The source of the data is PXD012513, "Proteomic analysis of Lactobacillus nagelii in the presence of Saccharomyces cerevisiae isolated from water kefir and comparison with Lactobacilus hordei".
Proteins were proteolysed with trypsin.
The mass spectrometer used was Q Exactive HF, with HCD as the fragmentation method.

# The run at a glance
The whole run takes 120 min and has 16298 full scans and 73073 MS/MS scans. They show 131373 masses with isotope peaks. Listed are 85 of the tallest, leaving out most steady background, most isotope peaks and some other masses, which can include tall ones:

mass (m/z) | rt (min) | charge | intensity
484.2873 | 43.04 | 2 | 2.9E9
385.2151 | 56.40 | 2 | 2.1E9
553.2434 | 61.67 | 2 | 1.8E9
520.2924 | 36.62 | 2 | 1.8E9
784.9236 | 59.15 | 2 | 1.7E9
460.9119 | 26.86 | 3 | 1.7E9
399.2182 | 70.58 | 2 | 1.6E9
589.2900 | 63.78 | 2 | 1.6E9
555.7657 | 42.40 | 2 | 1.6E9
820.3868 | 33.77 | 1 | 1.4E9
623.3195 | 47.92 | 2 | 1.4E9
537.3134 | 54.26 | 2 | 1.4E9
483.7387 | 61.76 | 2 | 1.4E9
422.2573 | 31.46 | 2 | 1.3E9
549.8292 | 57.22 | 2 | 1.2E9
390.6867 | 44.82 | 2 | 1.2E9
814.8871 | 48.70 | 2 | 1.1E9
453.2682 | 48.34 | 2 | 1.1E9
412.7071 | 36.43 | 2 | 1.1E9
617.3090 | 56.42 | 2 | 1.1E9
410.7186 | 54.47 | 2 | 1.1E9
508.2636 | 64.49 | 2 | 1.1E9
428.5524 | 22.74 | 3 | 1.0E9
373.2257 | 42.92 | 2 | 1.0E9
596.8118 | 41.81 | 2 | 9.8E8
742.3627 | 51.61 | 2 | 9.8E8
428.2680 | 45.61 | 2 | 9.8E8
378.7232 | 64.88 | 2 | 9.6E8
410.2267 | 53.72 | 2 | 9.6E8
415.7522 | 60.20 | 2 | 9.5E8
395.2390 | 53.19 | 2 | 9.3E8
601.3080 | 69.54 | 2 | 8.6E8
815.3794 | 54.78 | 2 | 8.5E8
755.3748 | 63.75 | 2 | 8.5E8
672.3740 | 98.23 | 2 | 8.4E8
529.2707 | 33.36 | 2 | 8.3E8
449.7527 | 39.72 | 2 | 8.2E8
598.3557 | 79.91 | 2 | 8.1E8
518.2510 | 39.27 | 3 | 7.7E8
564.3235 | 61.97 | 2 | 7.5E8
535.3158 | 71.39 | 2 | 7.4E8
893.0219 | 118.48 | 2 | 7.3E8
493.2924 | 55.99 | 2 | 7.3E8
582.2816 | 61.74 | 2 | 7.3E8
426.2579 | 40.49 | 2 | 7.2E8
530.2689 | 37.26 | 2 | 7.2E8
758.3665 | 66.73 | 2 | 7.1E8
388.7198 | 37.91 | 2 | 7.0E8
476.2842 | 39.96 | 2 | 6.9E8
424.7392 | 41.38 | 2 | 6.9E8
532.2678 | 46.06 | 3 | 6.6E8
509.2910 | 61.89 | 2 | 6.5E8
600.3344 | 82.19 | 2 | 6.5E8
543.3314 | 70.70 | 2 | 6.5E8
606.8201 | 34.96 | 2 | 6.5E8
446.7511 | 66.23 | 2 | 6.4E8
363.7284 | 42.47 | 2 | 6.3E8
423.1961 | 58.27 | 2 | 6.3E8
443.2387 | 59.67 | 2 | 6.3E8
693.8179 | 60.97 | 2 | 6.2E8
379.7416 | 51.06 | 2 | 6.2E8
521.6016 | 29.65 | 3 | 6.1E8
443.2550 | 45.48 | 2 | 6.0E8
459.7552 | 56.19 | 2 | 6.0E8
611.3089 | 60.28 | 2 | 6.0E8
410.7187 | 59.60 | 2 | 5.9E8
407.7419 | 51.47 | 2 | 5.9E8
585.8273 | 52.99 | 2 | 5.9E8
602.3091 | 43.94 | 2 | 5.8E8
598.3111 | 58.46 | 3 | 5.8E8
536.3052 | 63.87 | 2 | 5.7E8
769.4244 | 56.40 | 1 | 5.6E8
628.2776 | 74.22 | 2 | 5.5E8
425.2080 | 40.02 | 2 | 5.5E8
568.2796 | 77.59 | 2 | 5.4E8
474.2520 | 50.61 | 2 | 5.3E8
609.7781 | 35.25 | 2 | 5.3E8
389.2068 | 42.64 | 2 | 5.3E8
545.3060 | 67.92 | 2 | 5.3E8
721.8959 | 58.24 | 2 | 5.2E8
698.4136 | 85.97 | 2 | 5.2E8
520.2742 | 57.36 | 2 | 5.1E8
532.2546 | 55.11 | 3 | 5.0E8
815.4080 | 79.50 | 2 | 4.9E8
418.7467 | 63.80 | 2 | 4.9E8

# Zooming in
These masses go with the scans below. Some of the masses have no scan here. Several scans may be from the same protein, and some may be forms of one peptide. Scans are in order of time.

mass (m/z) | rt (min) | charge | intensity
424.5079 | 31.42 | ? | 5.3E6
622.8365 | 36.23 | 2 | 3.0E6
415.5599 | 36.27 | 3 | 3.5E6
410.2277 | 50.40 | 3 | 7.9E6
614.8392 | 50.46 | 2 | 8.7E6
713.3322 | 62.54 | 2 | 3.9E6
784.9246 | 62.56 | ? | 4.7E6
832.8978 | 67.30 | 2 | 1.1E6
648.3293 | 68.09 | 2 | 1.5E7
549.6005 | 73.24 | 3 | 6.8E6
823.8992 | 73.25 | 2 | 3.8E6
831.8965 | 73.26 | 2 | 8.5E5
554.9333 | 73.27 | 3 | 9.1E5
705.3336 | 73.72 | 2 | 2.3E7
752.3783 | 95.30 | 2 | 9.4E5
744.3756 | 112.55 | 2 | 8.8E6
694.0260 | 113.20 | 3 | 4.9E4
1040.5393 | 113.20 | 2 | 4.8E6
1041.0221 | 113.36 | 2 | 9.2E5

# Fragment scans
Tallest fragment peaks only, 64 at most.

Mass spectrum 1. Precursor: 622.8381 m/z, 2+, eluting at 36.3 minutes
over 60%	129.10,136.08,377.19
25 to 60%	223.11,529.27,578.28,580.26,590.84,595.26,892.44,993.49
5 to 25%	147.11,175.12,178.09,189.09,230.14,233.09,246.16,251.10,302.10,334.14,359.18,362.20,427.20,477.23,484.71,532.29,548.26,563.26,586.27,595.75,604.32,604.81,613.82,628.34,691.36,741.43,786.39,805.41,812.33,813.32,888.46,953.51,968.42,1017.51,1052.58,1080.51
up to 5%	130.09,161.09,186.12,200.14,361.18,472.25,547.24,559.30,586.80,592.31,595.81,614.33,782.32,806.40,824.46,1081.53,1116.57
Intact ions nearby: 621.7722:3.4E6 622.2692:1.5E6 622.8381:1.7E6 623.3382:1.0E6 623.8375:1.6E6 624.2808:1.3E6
Proposed sequence: KVEM[Oxidation]IVGPEAR, probability 99%
Source protein: Adenine phosphoribosyltransferase (apt, A0A3Q8CCK5, Liquorilactobacillus hordei)
Fragment ions:
- precursor-CH4SO^2, 590.84
- y5, 529.27
- y1, 175.12
- y6, 628.34
- y2, 246.16
- y9, 1017.51
- y9-CH4SO, 953.51
- y10-CH4SO, 1052.58
- y8, 888.46
- y7, 741.43
- precursor-NH3^2, 614.33
- y4, 472.25
- y8-CH4SO, 824.46
- y10, 1116.57

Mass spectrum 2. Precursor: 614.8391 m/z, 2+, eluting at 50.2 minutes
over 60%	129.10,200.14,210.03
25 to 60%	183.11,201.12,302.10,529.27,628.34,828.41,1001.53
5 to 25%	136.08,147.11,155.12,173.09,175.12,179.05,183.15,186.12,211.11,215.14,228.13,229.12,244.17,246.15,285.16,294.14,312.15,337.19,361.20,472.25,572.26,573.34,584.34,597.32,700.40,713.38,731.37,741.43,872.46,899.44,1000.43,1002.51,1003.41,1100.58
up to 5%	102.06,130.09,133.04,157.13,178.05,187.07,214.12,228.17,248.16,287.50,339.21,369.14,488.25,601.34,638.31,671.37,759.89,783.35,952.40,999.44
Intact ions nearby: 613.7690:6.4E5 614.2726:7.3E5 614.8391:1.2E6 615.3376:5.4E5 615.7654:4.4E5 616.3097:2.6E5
Against scan 1, this peptide measures about 16.00 Da lighter. The peaks in common include that scan's y1, y2, y4, y5, y6 and y7. Moved by the same mass: that scan's y8 to 872.46, y9 to 1001.53, y10 to 1100.58.
Proposed sequence: KVEMIVGPEAR, probability 99%
Source protein: Adenine phosphoribosyltransferase (apt, A0A3Q8CCK5, Liquorilactobacillus hordei)
Fragment ions:
- y6, 628.34
- y9, 1001.53
- y5, 529.27
- y10, 1100.58
- y7, 741.43
- y8, 872.46
- y1, 175.12
- y4, 472.25
- y2, 246.15
- b6, 700.40
- a5, 573.34
- b5, 601.34
- b3-H2O, 339.21
- immonium E, 102.06
- b2, 228.17
- b4, 488.25

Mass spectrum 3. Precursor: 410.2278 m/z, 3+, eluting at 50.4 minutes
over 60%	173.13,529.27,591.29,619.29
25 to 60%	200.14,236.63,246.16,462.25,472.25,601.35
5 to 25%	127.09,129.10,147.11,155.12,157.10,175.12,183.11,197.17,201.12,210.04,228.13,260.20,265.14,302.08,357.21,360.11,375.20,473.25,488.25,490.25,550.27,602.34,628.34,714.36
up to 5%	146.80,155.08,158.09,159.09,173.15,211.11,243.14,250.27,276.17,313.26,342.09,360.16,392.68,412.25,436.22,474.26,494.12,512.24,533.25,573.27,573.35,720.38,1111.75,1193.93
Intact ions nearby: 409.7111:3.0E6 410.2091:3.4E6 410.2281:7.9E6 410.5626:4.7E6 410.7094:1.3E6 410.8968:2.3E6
The same neutral mass as scan 2, at another charge and at about the same time. The peaks in common include scan 2's b4, y1, y2, y4, y5 and y6.
Proposed sequence: KVEMIVGPEAR, probability 99%
Source protein: Adenine phosphoribosyltransferase (apt, A0A3Q8CCK5, Liquorilactobacillus hordei)
Fragment ions:
- y5, 529.27
- y4, 472.25
- y4^2, 236.63
- y2, 246.16
- y6, 628.34
- b4, 488.25
- y3, 375.20
- y1, 175.12
- b3, 357.21
- y5^2, 265.14
- VEM internal, 360.16
- y1-NH3, 158.09

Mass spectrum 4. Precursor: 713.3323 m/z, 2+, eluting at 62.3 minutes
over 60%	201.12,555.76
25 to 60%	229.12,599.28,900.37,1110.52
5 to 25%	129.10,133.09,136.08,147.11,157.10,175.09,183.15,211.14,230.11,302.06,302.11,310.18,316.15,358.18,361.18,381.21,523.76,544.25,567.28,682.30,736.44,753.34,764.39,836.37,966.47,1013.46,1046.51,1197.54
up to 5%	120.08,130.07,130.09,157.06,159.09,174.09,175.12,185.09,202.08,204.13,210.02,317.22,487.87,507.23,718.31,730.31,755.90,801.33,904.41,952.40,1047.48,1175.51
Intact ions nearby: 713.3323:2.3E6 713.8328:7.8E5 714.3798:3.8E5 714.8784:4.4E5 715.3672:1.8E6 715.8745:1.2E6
Proposed sequence: DISPLM[Oxidation]ADGEAYK, probability 99%
Source protein: Adenine phosphoribosyltransferase (apt, A0A3Q8CCK5, Liquorilactobacillus hordei)
Fragment ions:
- y10^2, 555.76
- a2, 201.12
- y11^2, 599.28
- b2, 229.12
- y10, 1110.52
- y8, 900.37
- y7, 753.34
- b3, 316.15
- y5, 567.28
- y10-CH4SO, 1046.51
- PL-CO internal, 183.15
- y9, 1013.46
- PLM[Oxidation] internal, 358.18
- y11, 1197.54
- PL internal, 211.14
- y8-CH4SO, 836.37
- PLM[Oxidation]AD internal, 544.25
- y1-H2O, 129.10
- immonium Y, 136.08
- y1, 147.11
- y6, 682.30
- SP-CO internal, 157.10
- y2, 310.18
- y10-CH4SO^2, 523.76
- y3, 381.21
- y1-NH3, 130.09
- y9^2, 507.23
- SP internal, 185.09

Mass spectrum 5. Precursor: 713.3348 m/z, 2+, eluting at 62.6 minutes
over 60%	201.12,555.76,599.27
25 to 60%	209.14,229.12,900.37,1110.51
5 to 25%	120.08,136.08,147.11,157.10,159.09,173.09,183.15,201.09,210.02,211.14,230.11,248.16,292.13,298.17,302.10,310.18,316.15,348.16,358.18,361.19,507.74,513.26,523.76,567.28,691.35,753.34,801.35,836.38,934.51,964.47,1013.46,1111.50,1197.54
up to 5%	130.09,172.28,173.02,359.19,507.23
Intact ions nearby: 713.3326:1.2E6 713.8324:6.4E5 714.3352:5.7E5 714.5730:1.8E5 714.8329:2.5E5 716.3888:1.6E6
The same precursor as scan 4 and at about the same time. Recurring here: that scan's y7, y8, y9, y9^2, y10, y10^2, y11 and y11^2.
Proposed sequence: DISPLM[Oxidation]ADGEAYK, probability 99%
Source protein: Adenine phosphoribosyltransferase (apt, A0A3Q8CCK5, Liquorilactobacillus hordei)
Fragment ions:
- y10^2, 555.76
- a2, 201.12
- y11^2, 599.27
- y10, 1110.51
- b2, 229.12
- y8, 900.37
- y7, 753.34
- PL-CO internal, 183.15
- y1, 147.11
- y11, 1197.54
- y9, 1013.46
- y5, 567.28
- immonium Y, 136.08
- ISP internal, 298.17
- y8-CH4SO, 836.38
- b3, 316.15
- EA internal, 201.09
- PL internal, 211.14
- y10-CH4SO^2, 523.76
- y2, 310.18
- PLM[Oxidation] internal, 358.18
- EA-CO internal, 173.09
- y9^2, 507.23
- y1-NH3, 130.09

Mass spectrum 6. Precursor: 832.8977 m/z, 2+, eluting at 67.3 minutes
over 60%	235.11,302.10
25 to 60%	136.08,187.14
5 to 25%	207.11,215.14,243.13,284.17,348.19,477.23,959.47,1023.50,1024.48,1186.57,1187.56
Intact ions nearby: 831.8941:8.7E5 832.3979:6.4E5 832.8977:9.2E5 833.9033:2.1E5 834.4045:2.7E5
Proposed sequence: YALEYGTSALYM[Oxidation]HK picked at isotope +2, probability 90%
Source protein: Adenine phosphoribosyltransferase (apt, A0A3Q8CCK5, Liquorilactobacillus hordei)
Fragment ions:
- b2, 235.11
- immonium Y, 136.08
- LE internal, 243.13
- a2, 207.11
- LE-CO internal, 215.14
- b4, 477.23
- y10, 1186.57
- y9, 1023.50
- b3, 348.19
- y2, 284.17

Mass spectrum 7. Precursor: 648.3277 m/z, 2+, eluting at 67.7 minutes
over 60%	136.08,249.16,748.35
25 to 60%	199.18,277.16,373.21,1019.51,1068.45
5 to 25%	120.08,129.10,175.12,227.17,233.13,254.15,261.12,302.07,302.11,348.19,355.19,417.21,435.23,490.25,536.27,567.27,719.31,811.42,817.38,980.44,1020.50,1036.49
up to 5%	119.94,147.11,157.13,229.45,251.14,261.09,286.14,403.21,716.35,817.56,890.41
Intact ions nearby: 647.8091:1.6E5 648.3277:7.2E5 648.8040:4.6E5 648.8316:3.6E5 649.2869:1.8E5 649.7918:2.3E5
Proposed sequence: YIASIPDYPEK, probability 99%
Source protein: Adenine phosphoribosyltransferase (apt, A0A3Q8CCK5, Liquorilactobacillus hordei)
Fragment ions:
- a2, 249.16
- immonium Y, 136.08
- y6, 748.35
- y9, 1019.51
- b2, 277.16
- y3, 373.21
- YP-CO internal, 233.13
- b4-H2O, 417.21
- y1-H2O, 129.10
- y4, 536.27
- b9, 1020.50
- YP internal, 261.12
- b4, 435.23
- y3-H2O, 355.19
- b3, 348.19
- y1, 147.11

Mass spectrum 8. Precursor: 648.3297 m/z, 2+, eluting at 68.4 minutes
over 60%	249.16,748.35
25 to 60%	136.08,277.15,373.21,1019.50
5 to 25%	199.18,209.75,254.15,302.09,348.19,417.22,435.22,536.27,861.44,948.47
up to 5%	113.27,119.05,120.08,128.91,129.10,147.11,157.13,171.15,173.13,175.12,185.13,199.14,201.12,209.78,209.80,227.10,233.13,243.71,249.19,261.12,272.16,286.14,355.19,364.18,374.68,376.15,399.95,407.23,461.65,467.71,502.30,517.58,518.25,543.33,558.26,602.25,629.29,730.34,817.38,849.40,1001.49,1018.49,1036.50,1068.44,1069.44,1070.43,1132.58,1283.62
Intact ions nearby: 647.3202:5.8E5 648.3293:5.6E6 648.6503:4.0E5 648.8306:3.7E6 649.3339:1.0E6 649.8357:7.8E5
The same precursor as scan 7. The peaks in common include that scan's b2, b3, b4, y1, y3, y4, y6 and y9.
Proposed sequence: YIASIPDYPEK, probability 99%
Source protein: Adenine phosphoribosyltransferase (apt, A0A3Q8CCK5, Liquorilactobacillus hordei)
Fragment ions:
- a2, 249.16
- y6, 748.35
- y9, 1019.50
- immonium Y, 136.08
- b2, 277.15
- y3, 373.21
- y4, 536.27
- b4-H2O, 417.22
- y8, 948.47
- b3, 348.19
- IAS-H2O internal, 254.15
- b4, 435.22
- y7, 861.44
- y1, 147.11
- IA-CO internal, 157.13
- PDY internal, 376.15
- y9-H2O, 1001.49
- y6-H2O, 730.34
- y10, 1132.58
- y3-H2O, 355.19
- y6^2, 374.68
- PE internal, 227.10
- YP internal, 261.12
- IA internal, 185.13
- SI-CO internal, 173.13
- IAS internal, 272.16
- y1-H2O, 129.10
- SI internal, 201.12
- YP-CO internal, 233.13

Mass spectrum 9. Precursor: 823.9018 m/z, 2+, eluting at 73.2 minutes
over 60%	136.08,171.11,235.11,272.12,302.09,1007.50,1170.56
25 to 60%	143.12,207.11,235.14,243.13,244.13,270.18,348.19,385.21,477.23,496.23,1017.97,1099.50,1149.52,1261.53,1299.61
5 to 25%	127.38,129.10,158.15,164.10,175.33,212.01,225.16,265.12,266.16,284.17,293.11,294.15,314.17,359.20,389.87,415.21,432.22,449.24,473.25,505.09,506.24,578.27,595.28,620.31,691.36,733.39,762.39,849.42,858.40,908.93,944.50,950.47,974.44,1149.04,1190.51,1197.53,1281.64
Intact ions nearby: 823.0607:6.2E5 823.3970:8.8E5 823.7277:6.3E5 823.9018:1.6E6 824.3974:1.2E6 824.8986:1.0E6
Proposed sequence: YALEYGTSALYMHK, probability 90%
Source protein: Adenine phosphoribosyltransferase (apt, A0A3Q8CCK5, Liquorilactobacillus hordei)
Fragment ions:
- b2, 235.11
- y10, 1170.56
- immonium Y, 136.08
- y9, 1007.50
- b3, 348.19
- b4, 477.23
- a2, 207.11
- y11, 1299.61
- y2, 284.17
- ALE internal, 314.17
- y4, 578.27
- y8, 950.47
- y6, 762.39
- y2-H2O, 266.16
- y3, 415.21
- a4, 449.24
- y7, 849.42
- y1-H2O, 129.10
- y5, 691.36

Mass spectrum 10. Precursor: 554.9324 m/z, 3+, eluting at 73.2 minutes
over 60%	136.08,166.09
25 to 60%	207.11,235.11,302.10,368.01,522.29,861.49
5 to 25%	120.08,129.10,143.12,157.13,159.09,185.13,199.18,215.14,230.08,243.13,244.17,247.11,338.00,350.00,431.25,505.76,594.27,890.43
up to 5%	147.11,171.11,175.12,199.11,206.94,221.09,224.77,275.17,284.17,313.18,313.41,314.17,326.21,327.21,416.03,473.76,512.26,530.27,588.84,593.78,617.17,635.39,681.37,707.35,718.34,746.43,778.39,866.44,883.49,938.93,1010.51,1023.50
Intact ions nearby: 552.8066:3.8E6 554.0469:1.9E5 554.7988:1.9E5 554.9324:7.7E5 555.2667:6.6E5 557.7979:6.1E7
Relative to scan 9, the neutral mass is about 15.99 Da heavier. The peaks in common include scan 9's b2 and y2. Shifted by that mass: that scan's y4 to 594.27, y5 to 707.35, y6 to 778.39, y9 to 1023.50.
Proposed sequence: YALEYGTSALYM[Oxidation]HK, probability 99%
Source protein: Adenine phosphoribosyltransferase (apt, A0A3Q8CCK5, Liquorilactobacillus hordei)
Fragment ions:
- immonium Y, 136.08
- a2, 207.11
- b2, 235.11
- y1-H2O, 129.10
- y4, 594.27
- y9, 1023.50
- y5, 707.35
- y1, 147.11
- y2, 284.17
- y10^2, 593.78
- y6, 778.39
- y9^2, 512.26
- ALE internal, 314.17
- y4-CH4SO, 530.27

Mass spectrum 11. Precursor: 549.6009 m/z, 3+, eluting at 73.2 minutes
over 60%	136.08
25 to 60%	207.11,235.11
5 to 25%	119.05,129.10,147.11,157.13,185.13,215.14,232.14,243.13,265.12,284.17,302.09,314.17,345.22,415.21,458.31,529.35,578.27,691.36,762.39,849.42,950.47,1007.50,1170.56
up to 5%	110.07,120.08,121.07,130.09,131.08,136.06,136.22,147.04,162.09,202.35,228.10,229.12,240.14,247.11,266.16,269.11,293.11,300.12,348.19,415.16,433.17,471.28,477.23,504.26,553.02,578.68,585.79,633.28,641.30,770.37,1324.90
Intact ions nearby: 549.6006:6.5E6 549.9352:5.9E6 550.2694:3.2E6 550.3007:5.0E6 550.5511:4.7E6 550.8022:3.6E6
Same neutral mass as scan 9, at another charge and at about the same time. Recurring here: that scan's y3, y4, y5, y6, y7, y8, y9 and y10.
Proposed sequence: YALEYGTSALYMHK, probability 99%
Source protein: Adenine phosphoribosyltransferase (apt, A0A3Q8CCK5, Liquorilactobacillus hordei)
Fragment ions:
- immonium Y, 136.08
- a2, 207.11
- b2, 235.11
- LE internal, 243.13
- y4, 578.27
- y2, 284.17
- LE-CO internal, 215.14
- y7, 849.42
- AL-CO internal, 157.13
- y3, 415.21
- y9, 1007.50
- y10, 1170.56
- y5, 691.36
- AL internal, 185.13
- EY-CO internal, 265.12
- y6, 762.39
- y1-H2O, 129.10
- y8, 950.47
- ALE internal, 314.17
- y1, 147.11
- MH internal, 269.11
- y10^2, 585.79
- y2-H2O, 266.16
- immonium H, 110.07
- y11-H2O^2, 641.30
- b3, 348.19
- b4, 477.23
- y1-NH3, 130.09
- EY internal, 293.11
- y9^2, 504.26

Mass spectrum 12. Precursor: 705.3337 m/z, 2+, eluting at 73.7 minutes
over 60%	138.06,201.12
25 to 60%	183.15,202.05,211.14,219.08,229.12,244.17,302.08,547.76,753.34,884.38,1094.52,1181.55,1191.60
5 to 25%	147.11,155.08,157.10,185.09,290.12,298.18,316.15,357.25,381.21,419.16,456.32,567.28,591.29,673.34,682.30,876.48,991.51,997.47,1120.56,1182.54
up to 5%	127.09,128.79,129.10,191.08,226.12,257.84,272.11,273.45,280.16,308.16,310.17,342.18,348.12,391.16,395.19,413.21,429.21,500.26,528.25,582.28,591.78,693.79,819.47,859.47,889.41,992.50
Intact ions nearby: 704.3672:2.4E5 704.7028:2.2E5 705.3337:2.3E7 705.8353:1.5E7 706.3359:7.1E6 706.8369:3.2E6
Against scan 4, this peptide measures about 16.00 Da lighter. Shared peaks include scan 4's b2, b3, y1, y2, y3, y5, y6 and y7. Moved by the same mass, divided by the ion's charge: scan 4's y8 to 884.38, y9 to 997.47, y10 to 1094.52, y10^2 to 547.76, y11 to 1181.55.
Proposed sequence: DISPLMADGEAYK, probability 99%
Source protein: Adenine phosphoribosyltransferase (apt, A0A3Q8CCK5, Liquorilactobacillus hordei)
Fragment ions:
- a2, 201.12
- y8, 884.38
- y10, 1094.52
- y10^2, 547.76
- b2, 229.12
- y7, 753.34
- PL-CO internal, 183.15
- PL internal, 211.14
- y11, 1181.55
- y9, 997.47
- y5, 567.28
- b3, 316.15
- y6, 682.30
- y1, 147.11
- ISP internal, 298.18
- SP internal, 185.09
- SP-CO internal, 157.10
- y3, 381.21
- y2, 310.17
- y1-H2O, 129.10
- PLM internal, 342.18
- PLMAD internal, 528.25
- b4-H2O, 395.19
- y11-H2O^2, 582.28
- ISP-H2O internal, 280.16
Probably mixed in: AM[Oxidation]AEDGTFDVLPK (2+, m/z 705.33): b2 219.08, y2 244.17, b3 290.12, y3 357.25, b4 419.16, y4 456.32, y8 876.48, y9 991.51, y10 1120.56

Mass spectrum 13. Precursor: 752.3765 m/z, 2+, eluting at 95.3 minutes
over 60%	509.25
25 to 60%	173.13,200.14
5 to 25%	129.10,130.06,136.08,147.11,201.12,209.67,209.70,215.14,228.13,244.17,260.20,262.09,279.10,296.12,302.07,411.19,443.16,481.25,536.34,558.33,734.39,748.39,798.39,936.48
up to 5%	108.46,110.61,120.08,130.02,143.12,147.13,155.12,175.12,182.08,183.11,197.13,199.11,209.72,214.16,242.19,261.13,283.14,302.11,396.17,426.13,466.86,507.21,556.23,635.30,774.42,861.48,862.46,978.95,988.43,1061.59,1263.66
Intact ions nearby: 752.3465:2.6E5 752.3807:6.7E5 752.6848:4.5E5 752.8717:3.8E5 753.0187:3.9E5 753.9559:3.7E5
Proposed sequence: IKDYDILSLM[Oxidation]NY, probability 90%
Source protein: Adenine phosphoribosyltransferase (apt, A0A3Q8CCK5, Liquorilactobacillus hordei)
Fragment ions:
- immonium Y, 136.08
- b6, 748.39
- y2, 296.12
- y2-NH3, 279.10
- y3, 443.16
- b7, 861.48
- b9, 1061.59
- y3-NH3, 426.13
- b5, 635.30
- b2, 242.19
- y4, 556.23
- y1, 182.08

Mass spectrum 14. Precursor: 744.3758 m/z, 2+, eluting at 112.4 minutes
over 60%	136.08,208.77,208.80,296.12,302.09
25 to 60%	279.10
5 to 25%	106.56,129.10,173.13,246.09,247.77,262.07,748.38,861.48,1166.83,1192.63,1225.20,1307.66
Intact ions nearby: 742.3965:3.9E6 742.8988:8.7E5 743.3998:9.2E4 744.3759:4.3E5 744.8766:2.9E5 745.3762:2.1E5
Against scan 13, the neutral mass is about 16.00 Da lighter. Shared peaks include that scan's b6, b7 and y2.
Proposed sequence: IKDYDILSLMNY, probability 90%
Source protein: Adenine phosphoribosyltransferase (apt, A0A3Q8CCK5, Liquorilactobacillus hordei)
Fragment ions:
- y2, 296.12
- immonium Y, 136.08
- y2-NH3, 279.10
- b10, 1192.63
- b6, 748.38
- b7, 861.48

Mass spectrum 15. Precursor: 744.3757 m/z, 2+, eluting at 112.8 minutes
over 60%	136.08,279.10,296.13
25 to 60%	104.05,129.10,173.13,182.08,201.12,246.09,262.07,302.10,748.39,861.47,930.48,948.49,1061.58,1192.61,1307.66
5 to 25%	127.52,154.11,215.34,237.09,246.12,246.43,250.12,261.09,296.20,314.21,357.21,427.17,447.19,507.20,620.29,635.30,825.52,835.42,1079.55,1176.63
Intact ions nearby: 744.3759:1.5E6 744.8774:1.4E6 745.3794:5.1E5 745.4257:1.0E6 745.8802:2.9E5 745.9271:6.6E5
Same precursor as scan 14 and at about the same time. The peaks in common include that scan's b6, b7, b10 and y2.
Proposed sequence: IKDYDILSLMNY, probability 99%
Source protein: Adenine phosphoribosyltransferase (apt, A0A3Q8CCK5, Liquorilactobacillus hordei)
Fragment ions:
- y2, 296.13
- immonium Y, 136.08
- y2-NH3, 279.10
- MN internal, 246.09
- b9, 1061.58
- y1, 182.08
- LS internal, 201.12
- b8, 948.49
- b7, 861.47
- b10, 1192.61
- b6, 748.39
- immonium M, 104.05
- b8-H2O, 930.48
- LS-CO internal, 173.13
- b5, 635.30
- y3, 427.17
- b3, 357.21
- DYDI internal, 507.20
- ILS-H2O internal, 296.20
- ILS internal, 314.21

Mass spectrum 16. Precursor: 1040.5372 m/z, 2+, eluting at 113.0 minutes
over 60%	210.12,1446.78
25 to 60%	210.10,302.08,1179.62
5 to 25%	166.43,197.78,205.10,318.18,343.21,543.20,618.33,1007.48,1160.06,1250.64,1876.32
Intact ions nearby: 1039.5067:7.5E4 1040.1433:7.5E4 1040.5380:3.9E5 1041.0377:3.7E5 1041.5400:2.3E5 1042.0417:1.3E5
Proposed sequence: GFIVGC[Carbamidomethyl]PVAYELGVGFAPAR, probability 90%
Source protein: Adenine phosphoribosyltransferase (apt, A0A3Q8CCK5, Liquorilactobacillus hordei)
Fragment ions:
- y14, 1446.78
- y11, 1179.62
- b3, 318.18
- y12, 1250.64
- b2, 205.10
- y3, 343.21
- y6, 618.33

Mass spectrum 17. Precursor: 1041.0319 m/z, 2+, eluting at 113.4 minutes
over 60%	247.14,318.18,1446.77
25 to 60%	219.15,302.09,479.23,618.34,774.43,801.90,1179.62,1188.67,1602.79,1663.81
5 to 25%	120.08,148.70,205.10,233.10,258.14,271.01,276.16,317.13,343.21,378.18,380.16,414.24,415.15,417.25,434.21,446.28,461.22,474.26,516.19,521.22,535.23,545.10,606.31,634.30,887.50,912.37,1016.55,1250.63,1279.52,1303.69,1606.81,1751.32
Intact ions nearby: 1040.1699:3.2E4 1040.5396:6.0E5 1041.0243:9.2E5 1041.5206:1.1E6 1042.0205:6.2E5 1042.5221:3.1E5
Proposed sequence: GFIVGC[Carbamidomethyl]PVAYELGVGFAPAR picked at isotope +1, probability 90%
Source protein: Adenine phosphoribosyltransferase (apt, A0A3Q8CCK5, Liquorilactobacillus hordei)
Fragment ions:
- y14, 1446.77
- b3, 318.18
- y8, 774.43
- y16, 1663.81
- y11, 1179.62
- y6, 618.34
- y12, 1250.63
- y3, 343.21
- b2, 205.10
- y4, 414.24
- b4, 417.25
- immonium F, 120.08
- y10, 1016.55
- b6, 634.30
- a6, 606.31
- VGC[Carbamidomethyl] internal, 317.13
- y15, 1606.81
- b5, 474.26
- y9, 887.50
- a5, 446.28

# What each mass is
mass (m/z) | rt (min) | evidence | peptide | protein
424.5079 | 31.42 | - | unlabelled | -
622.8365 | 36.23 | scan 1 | KVEM[Oxidation]IVGPEAR | apt
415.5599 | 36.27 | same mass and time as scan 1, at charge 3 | KVEM[Oxidation]IVGPEAR | apt
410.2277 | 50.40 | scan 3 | KVEMIVGPEAR | apt
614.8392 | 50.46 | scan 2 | KVEMIVGPEAR | apt
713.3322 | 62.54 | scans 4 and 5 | DISPLM[Oxidation]ADGEAYK | apt
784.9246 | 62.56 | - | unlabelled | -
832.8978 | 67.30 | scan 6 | YALEYGTSALYM[Oxidation]HK picked at isotope +2 | apt
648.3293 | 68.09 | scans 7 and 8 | YIASIPDYPEK | apt
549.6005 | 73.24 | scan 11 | YALEYGTSALYMHK | apt
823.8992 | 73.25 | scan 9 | YALEYGTSALYMHK | apt
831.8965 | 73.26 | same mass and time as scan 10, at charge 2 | YALEYGTSALYM[Oxidation]HK | apt
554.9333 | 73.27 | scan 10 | YALEYGTSALYM[Oxidation]HK | apt
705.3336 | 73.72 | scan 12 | DISPLMADGEAYK | apt
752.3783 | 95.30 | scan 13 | IKDYDILSLM[Oxidation]NY | apt
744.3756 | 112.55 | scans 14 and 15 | IKDYDILSLMNY | apt
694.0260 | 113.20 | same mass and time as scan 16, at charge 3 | GFIVGC[Carbamidomethyl]PVAYELGVGFAPAR | apt
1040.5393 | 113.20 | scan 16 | GFIVGC[Carbamidomethyl]PVAYELGVGFAPAR | apt
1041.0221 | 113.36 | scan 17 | GFIVGC[Carbamidomethyl]PVAYELGVGFAPAR picked at isotope +1 | apt

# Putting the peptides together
- Scans 1, 2, 3, 4, 5, 6, 7, 8, 9, 10, 11, 12, 13, 14, 15, 16 and 17: 6 peptides of Adenine phosphoribosyltransferase (apt, A0A3Q8CCK5, Liquorilactobacillus hordei). These scans cover residues 8-18, 24-36, 50-80, 94-107 and 161-172 of its 172 residues.